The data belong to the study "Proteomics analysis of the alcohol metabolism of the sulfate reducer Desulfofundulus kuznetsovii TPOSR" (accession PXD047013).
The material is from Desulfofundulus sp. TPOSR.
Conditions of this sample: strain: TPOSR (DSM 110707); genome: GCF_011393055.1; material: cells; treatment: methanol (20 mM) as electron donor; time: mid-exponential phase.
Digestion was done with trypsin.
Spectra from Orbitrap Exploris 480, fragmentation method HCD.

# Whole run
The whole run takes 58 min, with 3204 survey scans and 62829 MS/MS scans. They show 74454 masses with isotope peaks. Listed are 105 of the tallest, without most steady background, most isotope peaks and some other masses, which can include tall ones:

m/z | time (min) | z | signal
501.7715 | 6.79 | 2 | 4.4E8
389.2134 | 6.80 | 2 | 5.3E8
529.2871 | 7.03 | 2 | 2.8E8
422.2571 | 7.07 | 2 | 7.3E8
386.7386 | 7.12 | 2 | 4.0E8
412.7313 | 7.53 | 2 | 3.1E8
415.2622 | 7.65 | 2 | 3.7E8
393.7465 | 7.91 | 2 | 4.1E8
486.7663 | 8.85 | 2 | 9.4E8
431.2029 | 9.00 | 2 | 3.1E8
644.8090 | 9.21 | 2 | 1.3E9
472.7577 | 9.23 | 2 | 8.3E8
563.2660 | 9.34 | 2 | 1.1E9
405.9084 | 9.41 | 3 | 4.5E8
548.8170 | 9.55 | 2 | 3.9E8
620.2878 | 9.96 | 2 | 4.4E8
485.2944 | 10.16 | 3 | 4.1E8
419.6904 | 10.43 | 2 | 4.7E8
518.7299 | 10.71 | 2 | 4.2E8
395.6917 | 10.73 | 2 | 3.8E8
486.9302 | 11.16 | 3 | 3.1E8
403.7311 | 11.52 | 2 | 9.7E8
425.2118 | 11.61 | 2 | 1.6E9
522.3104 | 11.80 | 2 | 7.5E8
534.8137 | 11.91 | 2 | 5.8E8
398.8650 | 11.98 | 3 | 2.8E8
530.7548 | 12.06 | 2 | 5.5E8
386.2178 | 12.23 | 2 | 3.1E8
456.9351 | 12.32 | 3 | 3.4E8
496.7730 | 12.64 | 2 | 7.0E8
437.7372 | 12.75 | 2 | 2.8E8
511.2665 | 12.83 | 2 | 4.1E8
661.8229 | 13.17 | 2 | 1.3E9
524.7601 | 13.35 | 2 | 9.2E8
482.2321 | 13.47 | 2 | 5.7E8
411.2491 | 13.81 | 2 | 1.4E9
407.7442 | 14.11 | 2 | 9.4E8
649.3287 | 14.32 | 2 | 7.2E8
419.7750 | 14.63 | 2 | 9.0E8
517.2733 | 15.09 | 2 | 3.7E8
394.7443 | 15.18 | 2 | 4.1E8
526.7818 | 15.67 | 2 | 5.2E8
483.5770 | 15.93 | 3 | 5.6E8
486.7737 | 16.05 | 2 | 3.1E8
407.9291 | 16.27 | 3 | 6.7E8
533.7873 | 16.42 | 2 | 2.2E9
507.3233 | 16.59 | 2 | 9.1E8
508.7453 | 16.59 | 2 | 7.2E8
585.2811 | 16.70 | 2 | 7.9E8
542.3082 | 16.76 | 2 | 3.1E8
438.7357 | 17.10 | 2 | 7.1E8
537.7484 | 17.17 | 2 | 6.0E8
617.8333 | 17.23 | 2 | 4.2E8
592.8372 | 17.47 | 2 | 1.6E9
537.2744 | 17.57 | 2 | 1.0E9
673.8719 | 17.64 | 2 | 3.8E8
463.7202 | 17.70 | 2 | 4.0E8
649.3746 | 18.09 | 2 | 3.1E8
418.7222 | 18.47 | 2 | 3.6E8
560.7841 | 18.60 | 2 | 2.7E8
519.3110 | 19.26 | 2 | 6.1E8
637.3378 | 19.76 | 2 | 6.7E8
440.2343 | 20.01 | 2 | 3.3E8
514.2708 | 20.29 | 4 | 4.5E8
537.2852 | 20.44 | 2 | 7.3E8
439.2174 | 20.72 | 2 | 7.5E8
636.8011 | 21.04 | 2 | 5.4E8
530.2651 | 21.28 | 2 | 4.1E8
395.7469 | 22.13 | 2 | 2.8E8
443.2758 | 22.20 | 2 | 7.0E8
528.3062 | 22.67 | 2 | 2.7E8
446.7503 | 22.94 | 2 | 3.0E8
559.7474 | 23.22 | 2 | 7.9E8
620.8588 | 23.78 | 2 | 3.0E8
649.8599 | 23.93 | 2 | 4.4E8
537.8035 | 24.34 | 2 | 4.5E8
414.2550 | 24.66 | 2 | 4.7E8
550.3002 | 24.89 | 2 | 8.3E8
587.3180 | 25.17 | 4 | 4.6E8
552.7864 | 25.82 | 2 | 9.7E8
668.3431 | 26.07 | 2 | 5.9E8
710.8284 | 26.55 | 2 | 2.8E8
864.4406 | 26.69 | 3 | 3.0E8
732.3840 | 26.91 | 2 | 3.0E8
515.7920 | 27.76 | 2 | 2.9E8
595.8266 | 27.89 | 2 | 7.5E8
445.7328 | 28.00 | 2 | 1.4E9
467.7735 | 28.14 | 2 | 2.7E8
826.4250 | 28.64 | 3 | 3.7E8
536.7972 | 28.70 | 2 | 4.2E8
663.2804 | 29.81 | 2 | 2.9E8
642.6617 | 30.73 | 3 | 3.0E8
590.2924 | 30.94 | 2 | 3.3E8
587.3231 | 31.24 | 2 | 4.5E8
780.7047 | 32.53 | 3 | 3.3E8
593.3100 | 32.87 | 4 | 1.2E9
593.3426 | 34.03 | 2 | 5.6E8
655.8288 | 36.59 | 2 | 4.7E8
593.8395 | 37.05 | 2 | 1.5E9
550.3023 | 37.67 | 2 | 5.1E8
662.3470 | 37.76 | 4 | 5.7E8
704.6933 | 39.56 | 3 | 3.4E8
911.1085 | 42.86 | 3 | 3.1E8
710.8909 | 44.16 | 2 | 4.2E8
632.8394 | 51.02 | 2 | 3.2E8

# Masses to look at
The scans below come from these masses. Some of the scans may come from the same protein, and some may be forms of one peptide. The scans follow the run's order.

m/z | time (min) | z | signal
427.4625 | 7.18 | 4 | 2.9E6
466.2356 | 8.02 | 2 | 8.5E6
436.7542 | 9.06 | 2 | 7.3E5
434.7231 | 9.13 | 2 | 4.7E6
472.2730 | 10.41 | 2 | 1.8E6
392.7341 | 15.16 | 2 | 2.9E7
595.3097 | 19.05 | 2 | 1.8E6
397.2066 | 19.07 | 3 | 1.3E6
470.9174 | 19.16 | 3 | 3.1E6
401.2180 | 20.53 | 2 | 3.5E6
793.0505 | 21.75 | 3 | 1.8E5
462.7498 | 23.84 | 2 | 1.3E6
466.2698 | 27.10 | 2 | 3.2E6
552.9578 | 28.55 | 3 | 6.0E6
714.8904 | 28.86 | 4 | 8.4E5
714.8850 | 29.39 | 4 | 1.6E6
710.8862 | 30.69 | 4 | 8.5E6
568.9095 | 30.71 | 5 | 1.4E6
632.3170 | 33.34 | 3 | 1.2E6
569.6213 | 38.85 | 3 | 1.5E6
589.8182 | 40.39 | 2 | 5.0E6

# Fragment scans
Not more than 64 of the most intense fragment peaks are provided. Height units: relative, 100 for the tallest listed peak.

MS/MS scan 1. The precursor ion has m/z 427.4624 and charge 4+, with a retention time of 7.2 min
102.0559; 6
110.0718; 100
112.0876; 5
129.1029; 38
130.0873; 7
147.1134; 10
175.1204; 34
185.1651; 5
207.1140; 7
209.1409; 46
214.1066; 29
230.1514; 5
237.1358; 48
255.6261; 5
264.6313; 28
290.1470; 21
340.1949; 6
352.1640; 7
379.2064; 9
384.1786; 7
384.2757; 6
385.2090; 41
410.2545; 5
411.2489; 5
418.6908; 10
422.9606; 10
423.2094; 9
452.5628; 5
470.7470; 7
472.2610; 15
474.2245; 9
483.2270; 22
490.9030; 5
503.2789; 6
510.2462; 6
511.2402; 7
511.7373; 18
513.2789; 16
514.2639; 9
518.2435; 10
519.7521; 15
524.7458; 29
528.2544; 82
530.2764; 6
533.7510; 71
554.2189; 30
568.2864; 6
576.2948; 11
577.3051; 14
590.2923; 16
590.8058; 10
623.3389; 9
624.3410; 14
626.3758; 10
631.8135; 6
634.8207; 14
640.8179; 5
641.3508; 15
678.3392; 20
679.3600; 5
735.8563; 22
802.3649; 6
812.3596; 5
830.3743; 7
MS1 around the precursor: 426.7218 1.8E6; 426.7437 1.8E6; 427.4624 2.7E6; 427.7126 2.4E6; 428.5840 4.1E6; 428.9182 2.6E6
Annotated peaks:
175.1204	y1
290.1470	y2
214.1066	y3²⁺
528.2544	y4
264.6313	y4²⁺
470.7470	y8²⁺
577.3051	y10²⁺
385.2090	y10³⁺
634.8207	y11²⁺
678.3392	y12²⁺
452.5628	y12³⁺
735.8563	y13²⁺
490.9030	y13³⁺
237.1358	b2
352.1640	b3
554.2189	b5
384.1786	b7²⁺
483.2270	b9²⁺
533.7510	b10²⁺
590.2923	b11²⁺
640.8179	b12²⁺
510.2462	y4-H2O
255.6261	y4-H2O²⁺
474.2245	b9-H2O²⁺
524.7458	b10-H2O²⁺
631.8135	b12-H2O²⁺
209.1409	a2
422.9606	precursor-H2O⁴⁺
423.2094	precursor-NH3⁴⁺
110.0718	imm H
112.0876	imm R-NH3
First choice: HVDSDGRPTTITHDR
Certainty: 0.99
Source protein: Glutamine synthetase (SAMN02745219_02635, A0A1M6JKN4, Desulfofundulus thermosubterraneus)

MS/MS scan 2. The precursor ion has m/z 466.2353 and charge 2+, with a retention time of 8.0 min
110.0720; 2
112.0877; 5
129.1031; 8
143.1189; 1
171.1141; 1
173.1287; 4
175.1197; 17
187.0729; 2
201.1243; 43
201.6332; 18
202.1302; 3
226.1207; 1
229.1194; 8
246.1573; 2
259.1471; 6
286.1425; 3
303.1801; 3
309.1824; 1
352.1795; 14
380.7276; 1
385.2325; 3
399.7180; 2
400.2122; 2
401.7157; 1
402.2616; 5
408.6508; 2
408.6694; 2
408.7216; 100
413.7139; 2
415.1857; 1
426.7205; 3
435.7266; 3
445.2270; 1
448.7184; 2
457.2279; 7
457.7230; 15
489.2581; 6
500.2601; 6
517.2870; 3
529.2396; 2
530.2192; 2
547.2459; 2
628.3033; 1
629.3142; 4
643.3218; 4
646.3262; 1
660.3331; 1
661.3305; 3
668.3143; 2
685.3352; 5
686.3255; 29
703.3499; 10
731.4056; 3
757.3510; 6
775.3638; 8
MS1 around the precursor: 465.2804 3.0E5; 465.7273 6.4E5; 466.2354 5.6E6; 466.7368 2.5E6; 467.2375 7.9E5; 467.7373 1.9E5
Annotated peaks:
175.1197	y1
402.2616	y3
517.2870	y4
259.1471	y4²⁺
646.3262	y5
703.3499	y6
352.1795	y6²⁺
408.7216	y7²⁺
229.1194	b2
286.1425	b3
415.1857	b4
757.3510	b7
385.2325	y3-NH3
500.2601	y4-NH3
685.3352	y6-H2O
686.3255	y6-NH3
399.7180	y7-H2O²⁺
400.2122	y7-NH3²⁺
201.1243	a2
457.2279	precursor-H2O²⁺
457.7230	precursor-NH3²⁺
143.1189	internal-LG-CO
171.1141	internal-LG
187.0729	internal-GE
112.0877	imm R-NH3
202.1302	a2 isotope
First choice: DLGEDARR
Certainty: 0.99
Source protein: Glutamine synthetase (SAMN02745219_02635, A0A1M6JKN4, Desulfofundulus thermosubterraneus)

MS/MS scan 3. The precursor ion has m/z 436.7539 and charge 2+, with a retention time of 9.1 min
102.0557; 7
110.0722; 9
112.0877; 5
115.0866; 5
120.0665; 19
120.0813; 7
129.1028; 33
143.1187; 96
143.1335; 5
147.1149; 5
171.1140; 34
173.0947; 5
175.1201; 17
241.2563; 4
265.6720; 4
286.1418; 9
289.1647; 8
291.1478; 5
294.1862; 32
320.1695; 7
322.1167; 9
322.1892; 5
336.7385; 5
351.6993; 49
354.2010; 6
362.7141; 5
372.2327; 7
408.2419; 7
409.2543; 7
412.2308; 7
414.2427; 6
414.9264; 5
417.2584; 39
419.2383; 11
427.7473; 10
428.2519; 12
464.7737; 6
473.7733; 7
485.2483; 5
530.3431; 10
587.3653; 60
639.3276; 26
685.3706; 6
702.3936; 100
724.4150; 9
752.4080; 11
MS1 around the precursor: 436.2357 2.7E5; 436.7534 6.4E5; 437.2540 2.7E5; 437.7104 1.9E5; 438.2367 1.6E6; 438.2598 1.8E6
Annotated peaks:
175.1201	y1
289.1647	y2
417.2584	y3
530.3431	y4
265.6720	y4²⁺
587.3653	y5
294.1862	y5²⁺
702.3936	y6
351.6993	y6²⁺
408.2419	y7²⁺
171.1140	b2
286.1418	b3
685.3706	y6-NH3
143.1187	a2
427.7473	precursor-H2O²⁺
112.0877	imm R-NH3
First choice: GLDGIKNR
Certainty: 0.99
Source protein: Glutamine synthetase (SAMN02745219_02635, A0A1M6JKN4, Desulfofundulus thermosubterraneus)

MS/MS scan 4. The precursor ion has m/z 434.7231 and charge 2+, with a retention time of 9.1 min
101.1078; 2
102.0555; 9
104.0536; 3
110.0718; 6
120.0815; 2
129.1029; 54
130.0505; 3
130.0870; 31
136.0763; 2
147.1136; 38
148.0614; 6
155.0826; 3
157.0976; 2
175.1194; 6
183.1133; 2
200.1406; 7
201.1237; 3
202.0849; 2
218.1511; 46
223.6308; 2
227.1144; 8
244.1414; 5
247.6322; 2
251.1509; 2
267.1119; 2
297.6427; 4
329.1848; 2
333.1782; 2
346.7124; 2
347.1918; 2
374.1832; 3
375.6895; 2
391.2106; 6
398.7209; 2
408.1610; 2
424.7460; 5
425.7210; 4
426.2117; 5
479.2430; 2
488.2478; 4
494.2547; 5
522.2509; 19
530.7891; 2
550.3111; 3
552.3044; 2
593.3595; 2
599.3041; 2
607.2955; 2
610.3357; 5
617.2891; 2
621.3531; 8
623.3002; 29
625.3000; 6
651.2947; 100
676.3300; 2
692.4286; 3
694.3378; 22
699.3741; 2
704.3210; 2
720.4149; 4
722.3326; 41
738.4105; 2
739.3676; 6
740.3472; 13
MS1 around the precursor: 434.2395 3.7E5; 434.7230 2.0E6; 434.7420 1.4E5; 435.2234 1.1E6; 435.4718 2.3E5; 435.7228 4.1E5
Annotated peaks:
147.1136	y1
218.1511	y2
347.1918	y3
625.3000	y5
244.1414	b2
391.2106	b3
522.2509	b4
651.2947	b5
722.3326	b6
129.1029	y1-H2O
130.0870	y1-NH3
200.1406	y2-H2O
201.1237	y2-NH3
329.1848	y3-H2O
607.2955	y5-H2O
227.1144	b2-NH3
374.1832	b3-NH3
704.3210	b6-H2O
494.2547	a4
623.3002	a5
694.3378	a6
425.7210	precursor-H2O²⁺
426.2117	precursor-NH3²⁺
408.1610	internal-FME
101.1078	imm K
102.0555	imm E
104.0536	imm M
120.0815	imm F
First choice: SRFMEAK
Certainty: 0.98
Source protein: Glutamine synthetase (SAMN02745219_02635, A0A1M6JKN4, Desulfofundulus thermosubterraneus)

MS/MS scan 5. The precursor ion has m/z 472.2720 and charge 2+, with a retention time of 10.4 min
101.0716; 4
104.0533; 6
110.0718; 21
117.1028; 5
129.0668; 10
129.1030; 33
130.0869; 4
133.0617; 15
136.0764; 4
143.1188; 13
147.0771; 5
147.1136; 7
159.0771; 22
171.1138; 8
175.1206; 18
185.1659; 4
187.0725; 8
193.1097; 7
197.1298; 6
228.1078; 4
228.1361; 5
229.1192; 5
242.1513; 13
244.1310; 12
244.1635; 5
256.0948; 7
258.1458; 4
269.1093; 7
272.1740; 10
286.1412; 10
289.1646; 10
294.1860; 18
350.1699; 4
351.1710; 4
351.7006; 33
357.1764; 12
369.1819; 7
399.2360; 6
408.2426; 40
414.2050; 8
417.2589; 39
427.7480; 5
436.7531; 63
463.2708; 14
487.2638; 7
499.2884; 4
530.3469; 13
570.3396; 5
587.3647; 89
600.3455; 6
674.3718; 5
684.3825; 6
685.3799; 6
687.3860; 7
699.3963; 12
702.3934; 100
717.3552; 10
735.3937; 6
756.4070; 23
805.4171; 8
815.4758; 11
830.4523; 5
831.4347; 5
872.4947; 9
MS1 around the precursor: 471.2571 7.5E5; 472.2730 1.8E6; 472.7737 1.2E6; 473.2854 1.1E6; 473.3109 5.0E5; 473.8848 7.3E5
Against scan 3, the neutral mass is about 71.04 Da heavier. Shared peaks include scan 3's y2, y3, y4, y5, y5²⁺, y6, y6²⁺ and y7²⁺. Moved by the same mass: that scan's b2 to 242.1513 (b3 here), b3 to 357.1764 (b4 here).
Annotated peaks:
175.1206	y1
289.1646	y2
417.2589	y3
530.3469	y4
587.3647	y5
294.1860	y5²⁺
702.3934	y6
351.7006	y6²⁺
815.4758	y7
408.2426	y7²⁺
872.4947	y8
436.7531	y8²⁺
129.0668	b2
242.1513	b3
357.1764	b4
414.2050	b5
570.3396	y5-NH3
684.3825	y6-H2O
399.2360	y7-H2O²⁺
427.7480	y8-H2O²⁺
101.0716	a2
463.2708	precursor-H2O²⁺
143.1188	internal-GL-CO
171.1138	internal-GL
229.1192	internal-LD
286.1412	internal-GLD
First choice: AGLDGIKNR
Certainty: 0.99
Source protein: Glutamine synthetase (SAMN02745219_02635, A0A1M6JKN4, Desulfofundulus thermosubterraneus)

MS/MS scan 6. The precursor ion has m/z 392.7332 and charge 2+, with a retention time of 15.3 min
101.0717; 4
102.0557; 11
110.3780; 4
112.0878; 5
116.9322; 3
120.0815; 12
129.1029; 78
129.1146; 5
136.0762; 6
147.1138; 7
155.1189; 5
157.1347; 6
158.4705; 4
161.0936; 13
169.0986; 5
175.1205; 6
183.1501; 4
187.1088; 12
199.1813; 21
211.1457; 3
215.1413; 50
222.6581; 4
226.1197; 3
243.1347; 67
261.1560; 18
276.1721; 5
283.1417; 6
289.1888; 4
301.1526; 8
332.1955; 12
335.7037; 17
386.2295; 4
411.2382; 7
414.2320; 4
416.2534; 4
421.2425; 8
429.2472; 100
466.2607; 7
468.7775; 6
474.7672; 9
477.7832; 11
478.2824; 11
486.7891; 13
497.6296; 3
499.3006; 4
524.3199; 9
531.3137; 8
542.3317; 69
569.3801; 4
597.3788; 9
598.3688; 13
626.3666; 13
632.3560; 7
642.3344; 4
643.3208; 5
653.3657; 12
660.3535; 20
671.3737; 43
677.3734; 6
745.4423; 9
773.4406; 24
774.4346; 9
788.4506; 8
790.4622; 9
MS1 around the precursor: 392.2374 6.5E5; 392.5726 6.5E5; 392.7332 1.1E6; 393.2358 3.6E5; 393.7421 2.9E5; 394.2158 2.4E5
Annotated peaks:
147.1138	y1
261.1560	y3
332.1955	y4
429.2472	y5
542.3317	y6
671.3737	y7
243.1347	b2
129.1029	y1-H2O
187.1088	y2-NH3
653.3657	y7-H2O
215.1413	a2
169.0986	internal-PA
183.1501	internal-LP-CO
211.1457	internal-LP
226.1197	internal-PAG
283.1417	internal-PAGG
102.0557	imm E
First choice: IELPAGGK
Certainty: 0.99
Source protein: Zinc-ribbon domain-containing protein (SAMN02745219_02949, A0A1M6KQS1, Desulfofundulus thermosubterraneus)

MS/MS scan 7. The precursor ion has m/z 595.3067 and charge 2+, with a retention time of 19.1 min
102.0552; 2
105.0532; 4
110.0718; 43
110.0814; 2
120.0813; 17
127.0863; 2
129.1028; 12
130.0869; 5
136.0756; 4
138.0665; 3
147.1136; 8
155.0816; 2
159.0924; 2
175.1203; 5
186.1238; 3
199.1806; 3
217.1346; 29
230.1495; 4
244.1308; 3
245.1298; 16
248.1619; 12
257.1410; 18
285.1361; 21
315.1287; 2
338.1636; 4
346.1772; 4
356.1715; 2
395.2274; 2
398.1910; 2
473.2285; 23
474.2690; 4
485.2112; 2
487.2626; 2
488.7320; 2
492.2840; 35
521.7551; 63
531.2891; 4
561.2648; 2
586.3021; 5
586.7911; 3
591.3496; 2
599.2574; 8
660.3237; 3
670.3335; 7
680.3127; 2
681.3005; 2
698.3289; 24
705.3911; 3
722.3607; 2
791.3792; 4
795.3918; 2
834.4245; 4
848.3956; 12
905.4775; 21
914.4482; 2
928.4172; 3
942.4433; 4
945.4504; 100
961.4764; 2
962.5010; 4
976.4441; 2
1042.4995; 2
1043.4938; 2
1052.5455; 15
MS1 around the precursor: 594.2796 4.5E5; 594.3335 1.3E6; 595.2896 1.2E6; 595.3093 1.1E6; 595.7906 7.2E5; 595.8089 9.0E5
Annotated peaks:
147.1136	y1
248.1619	y2
395.2274	y3
492.2840	y4
591.3496	y5
705.3911	y6
834.4245	y7
905.4775	y8
1052.5455	y9
285.1361	b2
356.1715	b3
485.2112	b4
599.2574	b5
698.3289	b6
795.3918	b7
398.1910	b7²⁺
942.4433	b8
1043.4938	b9
129.1028	y1-H2O
130.0869	y1-NH3
230.1495	y2-H2O
474.2690	y4-H2O
338.1636	b3-H2O
680.3127	b6-H2O
681.3005	b6-NH3
257.1410	a2
670.3335	a6
914.4482	a8
586.3021	precursor-H2O²⁺
586.7911	precursor-NH3²⁺
315.1287	internal-AEN
346.1772	internal-PFT
102.0552	imm E
110.0718	imm H
120.0813	imm F
First choice: HFAENVPFTK
Certainty: 0.99
Source protein: SipL SPOCS domain-containing protein (SAMN02745219_03232, A0A1M6LSZ6, Desulfofundulus thermosubterraneus)
Looks chimeric with: FPPGMEEQVR (2+), giving y1 175.1203, b2 245.1298, y4 531.2891, y7 848.3956, y8 945.4504, y9 1042.4995

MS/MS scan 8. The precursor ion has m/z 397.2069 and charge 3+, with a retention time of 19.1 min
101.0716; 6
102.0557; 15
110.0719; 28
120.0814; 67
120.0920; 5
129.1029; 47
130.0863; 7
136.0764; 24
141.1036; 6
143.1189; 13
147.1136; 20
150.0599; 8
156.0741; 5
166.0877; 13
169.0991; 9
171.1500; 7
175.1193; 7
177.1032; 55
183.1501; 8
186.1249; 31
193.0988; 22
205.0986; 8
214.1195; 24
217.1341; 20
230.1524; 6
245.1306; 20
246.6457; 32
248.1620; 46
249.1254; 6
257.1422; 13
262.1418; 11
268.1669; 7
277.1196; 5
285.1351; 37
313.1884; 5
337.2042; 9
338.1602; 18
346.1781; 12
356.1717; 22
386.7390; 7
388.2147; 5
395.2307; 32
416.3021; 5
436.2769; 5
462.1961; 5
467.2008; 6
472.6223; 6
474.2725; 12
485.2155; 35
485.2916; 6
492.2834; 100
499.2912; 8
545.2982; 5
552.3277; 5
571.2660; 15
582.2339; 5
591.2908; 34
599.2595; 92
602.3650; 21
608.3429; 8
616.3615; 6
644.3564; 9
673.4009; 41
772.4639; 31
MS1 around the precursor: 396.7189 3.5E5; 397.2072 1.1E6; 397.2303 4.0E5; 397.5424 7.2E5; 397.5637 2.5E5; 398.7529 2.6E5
Same neutral mass as scan 7, at another charge and at about the same time. Recurring here: that scan's b2, b3, b4, b5, y1, y2, y3 and y4.
Annotated peaks:
147.1136	y1
248.1620	y2
395.2307	y3
492.2834	y4
246.6457	y4²⁺
285.1351	b2
356.1717	b3
485.2155	b4
599.2595	b5
129.1029	y1-H2O
130.0863	y1-NH3
230.1524	y2-H2O
474.2725	y4-H2O
338.1602	b3-H2O
467.2008	b4-H2O
582.2339	b5-NH3
257.1422	a2
571.2660	a5
186.1249	internal-NV-CO
214.1195	internal-NV
217.1341	internal-PF-CO
245.1306	internal-PF
249.1254	internal-FT
346.1781	internal-PFT
102.0557	imm E
110.0719	imm H
120.0814	imm F
First choice: HFAENVPFTK
Certainty: 0.99
Source protein: SipL SPOCS domain-containing protein (SAMN02745219_03232, A0A1M6LSZ6, Desulfofundulus thermosubterraneus)

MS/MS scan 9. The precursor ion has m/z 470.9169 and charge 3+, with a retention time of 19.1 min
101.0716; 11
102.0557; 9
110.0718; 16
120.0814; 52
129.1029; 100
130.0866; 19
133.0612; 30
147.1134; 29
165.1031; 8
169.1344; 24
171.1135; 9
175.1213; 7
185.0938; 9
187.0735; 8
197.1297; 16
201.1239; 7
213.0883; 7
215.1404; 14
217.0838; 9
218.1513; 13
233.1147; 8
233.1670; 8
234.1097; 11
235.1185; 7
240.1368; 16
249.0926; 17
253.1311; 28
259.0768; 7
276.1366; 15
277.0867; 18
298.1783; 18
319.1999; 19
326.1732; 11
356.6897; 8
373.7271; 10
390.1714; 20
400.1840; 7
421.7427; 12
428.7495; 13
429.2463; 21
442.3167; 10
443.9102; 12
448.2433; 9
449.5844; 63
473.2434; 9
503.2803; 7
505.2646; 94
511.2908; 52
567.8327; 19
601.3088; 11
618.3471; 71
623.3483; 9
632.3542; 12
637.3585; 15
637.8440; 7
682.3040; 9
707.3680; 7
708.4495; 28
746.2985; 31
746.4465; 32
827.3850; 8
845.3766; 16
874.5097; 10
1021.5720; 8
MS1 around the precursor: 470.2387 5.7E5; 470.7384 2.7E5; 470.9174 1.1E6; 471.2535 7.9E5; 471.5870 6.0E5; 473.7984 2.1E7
Annotated peaks:
147.1134	y1
218.1513	y2
319.1999	y3
448.2433	y4
505.2646	y5
618.3471	y6
746.4465	y7
373.7271	y7²⁺
874.5097	y8
1021.5720	y9
511.2908	y9²⁺
567.8327	y10²⁺
632.3542	y11²⁺
277.0867	b2
390.1714	b3
129.1029	y1-H2O
130.0866	y1-NH3
201.1239	y2-NH3
428.7495	y8-H2O²⁺
429.2463	y8-NH3²⁺
623.3483	y11-H2O²⁺
213.0883	b2-CH4SO
259.0768	b2-H2O
326.1732	b3-CH4SO
473.2434	b4-CH4SO
249.0926	a2
449.5844	precursor-CH4SO³⁺
171.1135	internal-IG
187.0735	internal-GE
276.1366	internal-FQ
101.0716	imm Q
102.0557	imm E
120.0814	imm F
First choice: M[+15.9949]EIFQKIGETAK
Certainty: 0.99
Source protein: Zinc-ribbon domain-containing protein (SAMN02745219_02949, A0A1M6KQS1, Desulfofundulus thermosubterraneus)

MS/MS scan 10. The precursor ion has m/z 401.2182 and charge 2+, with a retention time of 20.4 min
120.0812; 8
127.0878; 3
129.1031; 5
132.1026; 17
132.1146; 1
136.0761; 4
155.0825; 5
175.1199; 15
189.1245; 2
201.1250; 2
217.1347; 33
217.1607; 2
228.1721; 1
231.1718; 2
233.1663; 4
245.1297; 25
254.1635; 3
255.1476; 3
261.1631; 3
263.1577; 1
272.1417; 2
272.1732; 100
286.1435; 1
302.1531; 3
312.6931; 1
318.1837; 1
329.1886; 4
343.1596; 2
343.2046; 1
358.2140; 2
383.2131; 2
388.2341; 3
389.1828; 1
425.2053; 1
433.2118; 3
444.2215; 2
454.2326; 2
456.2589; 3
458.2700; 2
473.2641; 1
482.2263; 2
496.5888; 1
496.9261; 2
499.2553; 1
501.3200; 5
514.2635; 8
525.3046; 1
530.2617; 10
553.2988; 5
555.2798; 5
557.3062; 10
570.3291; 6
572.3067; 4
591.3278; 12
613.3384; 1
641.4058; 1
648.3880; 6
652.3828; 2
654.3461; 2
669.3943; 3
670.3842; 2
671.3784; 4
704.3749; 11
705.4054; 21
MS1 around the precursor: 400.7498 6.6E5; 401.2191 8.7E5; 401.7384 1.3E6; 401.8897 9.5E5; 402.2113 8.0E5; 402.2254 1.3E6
Annotated peaks:
175.1199	y1
272.1732	y2
444.2215	y4
557.3062	y5
704.3749	y6
245.1297	b2
358.2140	b3
530.2617	b5
254.1635	y2-H2O
255.1476	y2-NH3
217.1347	a2
233.1663	internal-FI-CO
261.1631	internal-FI
286.1435	internal-IGD
318.1837	internal-FIG
433.2118	internal-FIGD
120.0812	imm F
First choice: PFIGDPR
Certainty: 0.95
Source protein: Glutamine synthetase (SAMN02745219_02635, A0A1M6JKN4, Desulfofundulus thermosubterraneus)

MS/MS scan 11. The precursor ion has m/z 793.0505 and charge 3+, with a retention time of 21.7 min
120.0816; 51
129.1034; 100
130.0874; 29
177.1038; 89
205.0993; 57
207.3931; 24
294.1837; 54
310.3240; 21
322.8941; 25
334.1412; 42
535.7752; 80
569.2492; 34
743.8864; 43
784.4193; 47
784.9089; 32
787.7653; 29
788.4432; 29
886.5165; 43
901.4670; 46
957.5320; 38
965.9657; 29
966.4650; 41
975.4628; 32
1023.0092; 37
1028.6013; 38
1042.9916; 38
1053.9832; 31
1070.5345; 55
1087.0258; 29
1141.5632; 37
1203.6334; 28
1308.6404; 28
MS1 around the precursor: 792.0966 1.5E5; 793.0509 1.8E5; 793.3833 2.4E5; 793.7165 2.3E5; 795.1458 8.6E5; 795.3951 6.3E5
Annotated peaks:
294.1837	y2
1070.5345	y9
535.7752	y9²⁺
1141.5632	y10
965.9657	y17²⁺
1087.0258	y19²⁺
205.0993	b2
334.1412	b3
569.2492	b10²⁺
129.1034	y1-H2O
130.0874	y1-NH3
177.1038	a2
120.0816	imm F
966.4650	y17²⁺ isotope
First choice: GFEIEASHHEVAPGQHEIDFK
Certainty: 0.90
Source protein: Glutamine synthetase (SAMN02745219_02635, A0A1M6JKN4, Desulfofundulus thermosubterraneus)

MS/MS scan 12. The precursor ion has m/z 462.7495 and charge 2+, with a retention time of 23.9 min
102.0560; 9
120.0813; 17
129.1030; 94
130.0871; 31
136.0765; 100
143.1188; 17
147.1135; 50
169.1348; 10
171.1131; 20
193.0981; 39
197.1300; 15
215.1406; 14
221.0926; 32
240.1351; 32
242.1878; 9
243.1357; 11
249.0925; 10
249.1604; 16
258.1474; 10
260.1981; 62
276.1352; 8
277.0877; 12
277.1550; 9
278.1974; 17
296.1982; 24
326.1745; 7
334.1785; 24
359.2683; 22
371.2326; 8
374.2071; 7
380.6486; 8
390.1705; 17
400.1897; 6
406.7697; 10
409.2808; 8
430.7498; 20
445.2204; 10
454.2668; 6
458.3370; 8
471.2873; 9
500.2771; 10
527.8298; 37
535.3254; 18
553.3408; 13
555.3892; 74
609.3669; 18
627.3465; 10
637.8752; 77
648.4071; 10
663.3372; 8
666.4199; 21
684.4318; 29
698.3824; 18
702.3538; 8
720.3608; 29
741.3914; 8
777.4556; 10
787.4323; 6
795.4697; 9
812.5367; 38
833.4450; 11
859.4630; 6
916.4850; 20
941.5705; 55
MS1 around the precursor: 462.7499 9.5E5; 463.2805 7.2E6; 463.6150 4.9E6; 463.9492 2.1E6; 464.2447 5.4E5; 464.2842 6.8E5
Relative to scan 9, the neutral mass is about 486.24 Da lighter. Shared peaks include scan 9's b2 and b3. Moved by the same mass: that scan's y7 to 260.1981 (y2 here), y9 to 535.3254 (y4 here).
Annotated peaks:
260.1981	y2
535.3254	y4
648.4071	y5
777.4556	y6
277.0877	b2
390.1705	b3
242.1878	y2-H2O
371.2326	y3-NH3
326.1745	b3-CH4SO
249.0925	a2
430.7498	precursor-CH4SO²⁺
102.0560	imm E
120.0813	imm F
First choice: M[+15.9949]EIFQKI
Certainty: 0.60
Also possible: none of these (prob. 0.40)
Source protein: Zinc-ribbon domain-containing protein (SAMN02745219_02949, A0A1M6KQS1, Desulfofundulus thermosubterraneus), if the peptide is right

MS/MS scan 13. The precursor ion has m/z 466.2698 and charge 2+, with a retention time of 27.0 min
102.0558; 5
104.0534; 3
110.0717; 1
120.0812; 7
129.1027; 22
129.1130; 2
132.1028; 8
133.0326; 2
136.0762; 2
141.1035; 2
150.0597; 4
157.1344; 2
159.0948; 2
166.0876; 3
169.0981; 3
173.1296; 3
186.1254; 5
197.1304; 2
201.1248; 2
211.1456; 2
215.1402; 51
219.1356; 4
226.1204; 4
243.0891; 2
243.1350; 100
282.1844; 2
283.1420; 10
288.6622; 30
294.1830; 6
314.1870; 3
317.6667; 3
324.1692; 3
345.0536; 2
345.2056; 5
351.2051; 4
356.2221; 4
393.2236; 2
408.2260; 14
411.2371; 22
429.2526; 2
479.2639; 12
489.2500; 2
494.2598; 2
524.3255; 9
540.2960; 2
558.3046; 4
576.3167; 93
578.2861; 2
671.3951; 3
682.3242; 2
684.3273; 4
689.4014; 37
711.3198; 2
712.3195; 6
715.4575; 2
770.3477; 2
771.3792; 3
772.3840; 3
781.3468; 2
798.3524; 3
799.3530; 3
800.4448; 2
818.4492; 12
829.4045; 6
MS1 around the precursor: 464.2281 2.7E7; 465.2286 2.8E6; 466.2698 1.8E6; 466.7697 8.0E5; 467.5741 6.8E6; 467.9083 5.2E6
Compared with scan 6, the neutral mass is about 147.07 Da heavier. The peaks in common include scan 6's b2. Shifted by that mass: that scan's y1 to 294.1830 (y2 here), y3 to 408.2260 (y4 here), y4 to 479.2639 (y5 here), y5 to 576.3167 (y6 here), y6 to 689.4014 (y7 here).
Annotated peaks:
166.0876	y1
294.1830	y2
351.2051	y3
408.2260	y4
479.2639	y5
576.3167	y6
288.6622	y6²⁺
689.4014	y7
345.2056	y7²⁺
818.4492	y8
243.1350	b2
356.2221	b3
215.1402	a2
141.1035	internal-PA-CO
169.0981	internal-PA
186.1254	internal-GK
211.1456	internal-LP
226.1204	internal-PAG
282.1844	internal-LPA
283.1420	internal-PAGG
411.2371	internal-PAGGK
102.0558	imm E
120.0812	imm F
First choice: IELPAGGKF
Certainty: 0.99
Source protein: Zinc-ribbon domain-containing protein (SAMN02745219_02949, A0A1M6KQS1, Desulfofundulus thermosubterraneus)

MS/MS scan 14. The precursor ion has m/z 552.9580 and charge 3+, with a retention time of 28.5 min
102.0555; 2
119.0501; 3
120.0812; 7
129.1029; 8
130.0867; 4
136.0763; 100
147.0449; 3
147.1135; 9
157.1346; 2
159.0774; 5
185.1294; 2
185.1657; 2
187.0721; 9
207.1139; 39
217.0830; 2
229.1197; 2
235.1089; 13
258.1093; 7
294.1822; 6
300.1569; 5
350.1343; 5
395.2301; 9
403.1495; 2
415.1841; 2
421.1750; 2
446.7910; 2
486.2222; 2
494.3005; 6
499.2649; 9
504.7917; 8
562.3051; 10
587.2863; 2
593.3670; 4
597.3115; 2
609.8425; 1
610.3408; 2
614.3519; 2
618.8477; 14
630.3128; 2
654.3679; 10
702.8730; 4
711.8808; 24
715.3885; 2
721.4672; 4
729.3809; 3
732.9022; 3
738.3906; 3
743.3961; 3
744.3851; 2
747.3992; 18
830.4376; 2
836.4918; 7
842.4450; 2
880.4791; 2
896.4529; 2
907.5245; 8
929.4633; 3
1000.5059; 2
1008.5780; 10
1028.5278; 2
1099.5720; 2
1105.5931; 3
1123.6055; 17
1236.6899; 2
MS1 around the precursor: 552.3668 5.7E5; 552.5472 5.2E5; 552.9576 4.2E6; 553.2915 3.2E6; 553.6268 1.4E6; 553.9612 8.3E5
Annotated peaks:
147.1135	y1
294.1822	y2
395.2301	y3
494.3005	y4
593.3670	y5
721.4672	y6
836.4918	y7
907.5245	y8
1008.5780	y9
504.7917	y9²⁺
1123.6055	y10
562.3051	y10²⁺
1236.6899	y11
618.8477	y11²⁺
654.3679	y12²⁺
711.8808	y13²⁺
747.3992	y14²⁺
235.1089	b2
350.1343	b3
421.1750	b4
129.1029	y1-H2O
130.0867	y1-NH3
1105.5931	y10-H2O
609.8425	y11-H2O²⁺
610.3408	y11-NH3²⁺
702.8730	y13-H2O²⁺
738.3906	y14-H2O²⁺
207.1139	a2
157.1346	internal-AL-CO
159.0774	internal-AD-CO
185.1294	internal-AL
187.0721	internal-AD
217.0830	internal-DT
229.1197	internal-LD
258.1093	internal-ADA
300.1569	internal-DAL
403.1495	internal-DTAD
415.1841	internal-DALD
120.0812	imm F
136.0763	imm Y
First choice: YADALDTADKVVTFK
Certainty: 0.99
Source protein: Glutamine synthetase (SAMN02745219_02635, A0A1M6JKN4, Desulfofundulus thermosubterraneus)

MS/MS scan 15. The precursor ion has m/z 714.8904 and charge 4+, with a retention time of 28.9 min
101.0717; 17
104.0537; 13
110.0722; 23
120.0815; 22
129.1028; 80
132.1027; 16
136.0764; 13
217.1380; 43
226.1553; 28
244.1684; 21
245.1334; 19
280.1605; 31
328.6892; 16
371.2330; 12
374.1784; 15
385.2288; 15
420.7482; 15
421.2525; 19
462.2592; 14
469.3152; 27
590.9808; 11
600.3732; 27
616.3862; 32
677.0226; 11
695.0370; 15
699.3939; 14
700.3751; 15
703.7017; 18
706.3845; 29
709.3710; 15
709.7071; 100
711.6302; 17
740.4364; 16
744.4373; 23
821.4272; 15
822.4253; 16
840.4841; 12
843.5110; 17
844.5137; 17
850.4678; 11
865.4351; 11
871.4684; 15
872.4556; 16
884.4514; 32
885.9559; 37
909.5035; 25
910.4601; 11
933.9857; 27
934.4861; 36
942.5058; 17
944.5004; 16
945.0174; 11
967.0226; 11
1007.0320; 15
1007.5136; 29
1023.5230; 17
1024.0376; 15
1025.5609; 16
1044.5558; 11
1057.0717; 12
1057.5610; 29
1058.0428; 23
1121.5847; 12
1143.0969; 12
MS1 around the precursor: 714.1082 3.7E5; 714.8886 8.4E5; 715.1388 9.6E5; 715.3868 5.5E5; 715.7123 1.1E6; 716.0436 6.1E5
Annotated peaks: none
First choice: no reliable match

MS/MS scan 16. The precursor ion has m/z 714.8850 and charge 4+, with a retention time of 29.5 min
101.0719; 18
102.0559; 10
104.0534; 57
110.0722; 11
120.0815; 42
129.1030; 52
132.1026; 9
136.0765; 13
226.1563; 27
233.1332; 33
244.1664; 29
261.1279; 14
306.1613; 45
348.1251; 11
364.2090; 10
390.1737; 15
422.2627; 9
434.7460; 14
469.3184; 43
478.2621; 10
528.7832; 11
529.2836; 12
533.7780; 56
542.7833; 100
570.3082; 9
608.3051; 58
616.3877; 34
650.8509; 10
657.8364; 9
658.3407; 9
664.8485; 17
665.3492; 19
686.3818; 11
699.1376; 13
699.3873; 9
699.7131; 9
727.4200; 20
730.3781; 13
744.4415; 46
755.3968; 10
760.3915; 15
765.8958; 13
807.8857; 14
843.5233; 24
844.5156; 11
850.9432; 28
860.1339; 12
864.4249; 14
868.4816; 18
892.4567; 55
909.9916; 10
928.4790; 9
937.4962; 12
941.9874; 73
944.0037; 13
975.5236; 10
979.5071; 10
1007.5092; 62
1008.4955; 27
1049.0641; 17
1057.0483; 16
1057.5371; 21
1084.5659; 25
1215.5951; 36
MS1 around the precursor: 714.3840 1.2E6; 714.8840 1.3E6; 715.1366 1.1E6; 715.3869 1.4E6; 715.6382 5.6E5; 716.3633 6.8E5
Annotated peaks: none
First choice: unidentified

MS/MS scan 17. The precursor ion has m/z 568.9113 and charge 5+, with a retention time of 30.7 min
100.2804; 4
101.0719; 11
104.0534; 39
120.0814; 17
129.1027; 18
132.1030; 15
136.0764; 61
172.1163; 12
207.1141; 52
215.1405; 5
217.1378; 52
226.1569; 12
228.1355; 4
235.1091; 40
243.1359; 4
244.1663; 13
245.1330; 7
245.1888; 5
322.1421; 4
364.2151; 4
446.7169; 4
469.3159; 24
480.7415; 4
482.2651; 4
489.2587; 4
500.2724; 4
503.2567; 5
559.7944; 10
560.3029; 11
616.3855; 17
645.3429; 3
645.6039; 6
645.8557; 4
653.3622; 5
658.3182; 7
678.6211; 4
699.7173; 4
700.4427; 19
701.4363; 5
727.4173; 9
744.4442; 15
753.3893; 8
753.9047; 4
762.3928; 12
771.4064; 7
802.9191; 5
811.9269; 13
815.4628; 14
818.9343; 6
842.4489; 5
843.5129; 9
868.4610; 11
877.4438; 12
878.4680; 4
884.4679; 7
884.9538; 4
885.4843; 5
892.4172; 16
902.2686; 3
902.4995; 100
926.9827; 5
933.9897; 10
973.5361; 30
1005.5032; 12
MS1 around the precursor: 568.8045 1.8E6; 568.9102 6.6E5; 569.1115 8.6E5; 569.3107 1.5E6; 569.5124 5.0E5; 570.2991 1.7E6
Annotated peaks: none
First choice: unassigned

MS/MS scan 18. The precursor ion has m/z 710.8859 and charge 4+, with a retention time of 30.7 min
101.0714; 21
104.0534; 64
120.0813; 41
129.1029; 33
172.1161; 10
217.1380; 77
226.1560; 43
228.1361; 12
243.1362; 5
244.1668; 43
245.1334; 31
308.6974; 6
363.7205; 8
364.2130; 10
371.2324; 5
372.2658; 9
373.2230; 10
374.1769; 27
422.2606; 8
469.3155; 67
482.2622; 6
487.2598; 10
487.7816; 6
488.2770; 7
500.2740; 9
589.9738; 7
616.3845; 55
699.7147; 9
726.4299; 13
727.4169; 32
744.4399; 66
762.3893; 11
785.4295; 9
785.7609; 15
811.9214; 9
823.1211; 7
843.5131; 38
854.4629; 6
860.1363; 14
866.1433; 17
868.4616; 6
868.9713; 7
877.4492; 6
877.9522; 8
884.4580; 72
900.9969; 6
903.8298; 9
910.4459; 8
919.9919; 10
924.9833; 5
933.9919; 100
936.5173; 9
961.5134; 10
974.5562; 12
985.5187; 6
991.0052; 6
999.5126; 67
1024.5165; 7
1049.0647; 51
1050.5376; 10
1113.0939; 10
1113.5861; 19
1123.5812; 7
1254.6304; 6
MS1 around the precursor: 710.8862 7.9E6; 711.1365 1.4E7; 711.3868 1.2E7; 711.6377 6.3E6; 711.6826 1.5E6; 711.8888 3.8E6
Annotated peaks: none
First choice: not identified

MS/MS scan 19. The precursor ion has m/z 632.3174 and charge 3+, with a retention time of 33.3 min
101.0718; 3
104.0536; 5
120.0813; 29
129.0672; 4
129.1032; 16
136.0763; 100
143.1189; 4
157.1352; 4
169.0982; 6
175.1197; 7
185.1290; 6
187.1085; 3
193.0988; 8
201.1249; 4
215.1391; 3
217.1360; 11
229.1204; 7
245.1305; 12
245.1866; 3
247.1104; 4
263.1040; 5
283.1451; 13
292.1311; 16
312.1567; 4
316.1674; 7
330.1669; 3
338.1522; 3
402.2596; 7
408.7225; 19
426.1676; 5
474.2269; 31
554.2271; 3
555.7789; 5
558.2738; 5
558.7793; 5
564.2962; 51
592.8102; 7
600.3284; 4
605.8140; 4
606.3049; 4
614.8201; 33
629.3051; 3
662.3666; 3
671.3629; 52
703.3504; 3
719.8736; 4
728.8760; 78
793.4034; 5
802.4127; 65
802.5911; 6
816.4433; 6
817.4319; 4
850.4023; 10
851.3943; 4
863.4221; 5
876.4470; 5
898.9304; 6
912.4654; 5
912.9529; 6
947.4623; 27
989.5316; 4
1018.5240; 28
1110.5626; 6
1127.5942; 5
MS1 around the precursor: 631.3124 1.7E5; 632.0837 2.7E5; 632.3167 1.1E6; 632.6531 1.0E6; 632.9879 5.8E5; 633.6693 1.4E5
Relative to scan 2, this peptide measures about 963.47 Da heavier. Shared peaks include that scan's y1, y3, y6 and y7²⁺.
Annotated peaks:
175.1197	y1
402.2596	y3
703.3504	y6
816.4433	y7
408.7225	y7²⁺
1127.5942	y10
564.2962	y10²⁺
614.8201	y11²⁺
671.3629	y12²⁺
728.8760	y13²⁺
802.4127	y14²⁺
912.4654	y16²⁺
129.0672	b2
292.1311	b3
554.2271	b5
629.3051	y5-NH3
1110.5626	y10-NH3
555.7789	y10-NH3²⁺
605.8140	y11-H2O²⁺
606.3049	y11-NH3²⁺
662.3666	y12-H2O²⁺
719.8736	y13-H2O²⁺
793.4034	y14-H2O²⁺
101.0718	a2
201.1249	internal-DL-CO
215.1391	internal-LT
229.1204	internal-DL
263.1040	internal-FD
312.1567	internal-PVD
330.1669	internal-DLT
426.1676	internal-YFD
120.0813	imm F
136.0763	imm Y
First choice: AGYFDLTPVDLGEDARR
Certainty: 0.99
Source protein: Glutamine synthetase (SAMN02745219_02635, A0A1M6JKN4, Desulfofundulus thermosubterraneus)

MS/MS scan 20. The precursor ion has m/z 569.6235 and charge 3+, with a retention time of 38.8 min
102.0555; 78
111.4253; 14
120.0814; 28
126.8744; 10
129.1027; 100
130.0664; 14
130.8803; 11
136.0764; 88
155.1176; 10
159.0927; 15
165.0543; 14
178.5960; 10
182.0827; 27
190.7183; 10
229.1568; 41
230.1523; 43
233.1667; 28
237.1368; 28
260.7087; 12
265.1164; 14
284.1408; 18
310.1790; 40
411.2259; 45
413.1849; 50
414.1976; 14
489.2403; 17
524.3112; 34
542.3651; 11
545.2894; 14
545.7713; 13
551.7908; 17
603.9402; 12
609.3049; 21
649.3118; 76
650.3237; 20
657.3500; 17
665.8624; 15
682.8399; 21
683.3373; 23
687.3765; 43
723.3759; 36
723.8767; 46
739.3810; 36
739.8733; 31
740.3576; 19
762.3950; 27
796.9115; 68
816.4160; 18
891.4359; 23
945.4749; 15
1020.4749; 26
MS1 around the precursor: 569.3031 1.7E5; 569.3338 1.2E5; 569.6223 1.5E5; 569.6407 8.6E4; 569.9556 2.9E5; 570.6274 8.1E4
Annotated peaks:
182.0827	y1
310.1790	y2
411.2259	y3
524.3112	y4
687.3765	y5
816.4160	y6
945.4749	y7
237.1368	b2
649.3118	b5
762.3950	b6
891.4359	b7
1020.4749	b8
413.1849	internal-PWE
102.0555	imm E
136.0764	imm Y
159.0927	imm W
First choice: VHPWEIEEYLTKY
Certainty: 0.50
Also possible: VHPWELEEYLTKY (prob. 0.50)
Source protein: Glutamine synthetase (SAMN02745219_02635, A0A1M6JKN4, Desulfofundulus thermosubterraneus)

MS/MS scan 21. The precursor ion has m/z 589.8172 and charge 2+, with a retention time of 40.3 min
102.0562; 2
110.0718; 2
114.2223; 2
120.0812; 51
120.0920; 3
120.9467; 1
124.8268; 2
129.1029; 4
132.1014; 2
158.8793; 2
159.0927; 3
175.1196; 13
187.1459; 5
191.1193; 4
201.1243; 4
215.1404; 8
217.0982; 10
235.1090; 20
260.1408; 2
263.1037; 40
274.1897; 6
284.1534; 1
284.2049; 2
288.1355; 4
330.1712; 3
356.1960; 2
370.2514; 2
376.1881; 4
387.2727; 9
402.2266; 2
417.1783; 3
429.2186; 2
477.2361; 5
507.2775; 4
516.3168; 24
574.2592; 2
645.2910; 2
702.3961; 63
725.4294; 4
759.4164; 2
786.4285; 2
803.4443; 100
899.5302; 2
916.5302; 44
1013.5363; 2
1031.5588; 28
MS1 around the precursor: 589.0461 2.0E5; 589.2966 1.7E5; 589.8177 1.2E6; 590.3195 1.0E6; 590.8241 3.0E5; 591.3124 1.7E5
Annotated peaks:
175.1196	y1
274.1897	y2
387.2727	y3
516.3168	y4
702.3961	y5
803.4443	y6
402.2266	y6²⁺
916.5302	y7
1031.5588	y8
263.1037	b2
376.1881	b3
477.2361	b4
1013.5363	y8-H2O
507.2775	y8-H2O²⁺
235.1090	a2
187.1459	internal-IT-CO
215.1404	internal-IT
260.1408	internal-TW-CO
288.1355	internal-TW
417.1783	internal-TWE
102.0562	imm E
120.0812	imm F
159.0927	imm W
First choice: FDITWELVR
Certainty: 0.99
Source protein: SipL SPOCS domain-containing protein (SAMN02745219_03232, A0A1M6LSZ6, Desulfofundulus thermosubterraneus)

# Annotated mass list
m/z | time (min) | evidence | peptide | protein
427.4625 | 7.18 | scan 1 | HVDSDGRPTTITHDR | Glutamine synthetase (A0A1M6JKN4)
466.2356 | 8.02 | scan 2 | DLGEDARR | Glutamine synthetase (A0A1M6JKN4)
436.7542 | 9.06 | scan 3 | GLDGIKNR | Glutamine synthetase (A0A1M6JKN4)
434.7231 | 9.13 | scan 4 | SRFMEAK | Glutamine synthetase (A0A1M6JKN4)
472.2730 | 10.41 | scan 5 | AGLDGIKNR | Glutamine synthetase (A0A1M6JKN4)
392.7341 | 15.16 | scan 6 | IELPAGGK | Zinc-ribbon domain-containing protein (A0A1M6KQS1)
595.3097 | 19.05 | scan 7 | HFAENVPFTK | SipL SPOCS domain-containing protein (A0A1M6LSZ6)
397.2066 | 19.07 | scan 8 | HFAENVPFTK | SipL SPOCS domain-containing protein (A0A1M6LSZ6)
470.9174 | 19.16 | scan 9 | M[+15.9949]EIFQKIGETAK | Zinc-ribbon domain-containing protein (A0A1M6KQS1)
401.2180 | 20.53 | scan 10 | PFIGDPR | Glutamine synthetase (A0A1M6JKN4)
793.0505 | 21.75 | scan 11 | GFEIEASHHEVAPGQHEIDFK | Glutamine synthetase (A0A1M6JKN4)
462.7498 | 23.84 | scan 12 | M[+15.9949]EIFQKI (uncertain) | Zinc-ribbon domain-containing protein (A0A1M6KQS1), if the peptide is right
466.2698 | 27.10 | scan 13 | IELPAGGKF | Zinc-ribbon domain-containing protein (A0A1M6KQS1)
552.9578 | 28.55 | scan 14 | YADALDTADKVVTFK | Glutamine synthetase (A0A1M6JKN4)
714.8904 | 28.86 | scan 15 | no label | -
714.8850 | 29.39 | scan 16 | no label | -
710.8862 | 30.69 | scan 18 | no label | -
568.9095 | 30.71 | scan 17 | no label | -
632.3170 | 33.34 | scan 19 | AGYFDLTPVDLGEDARR | Glutamine synthetase (A0A1M6JKN4)
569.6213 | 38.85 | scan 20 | VHPWEIEEYLTKY (I or L uncertain) | Glutamine synthetase (A0A1M6JKN4)
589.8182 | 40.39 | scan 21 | FDITWELVR | SipL SPOCS domain-containing protein (A0A1M6LSZ6)

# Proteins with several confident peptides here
- Scans 1, 2, 3, 4, 5, 10, 11, 14, 19 and 20: 10 peptides of Glutamine synthetase (SAMN02745219_02635, A0A1M6JKN4, Desulfofundulus thermosubterraneus). These scans cover residues 103-109, 138-169, 179-214, 352-360, 414-420 and 431-443 of its 443 residues.
- Scans 6, 9 and 13: 3 peptides of Zinc-ribbon domain-containing protein (SAMN02745219_02949, A0A1M6KQS1, Desulfofundulus thermosubterraneus). These scans cover residues 1-12 and 106-114 of its 131 residues. Scan 12 may belong here too.
- Scans 7, 8 and 21: 2 peptides of SipL SPOCS domain-containing protein (SAMN02745219_03232, A0A1M6LSZ6, Desulfofundulus thermosubterraneus). These scans cover residues 116-125 and 150-158 of its 359 residues.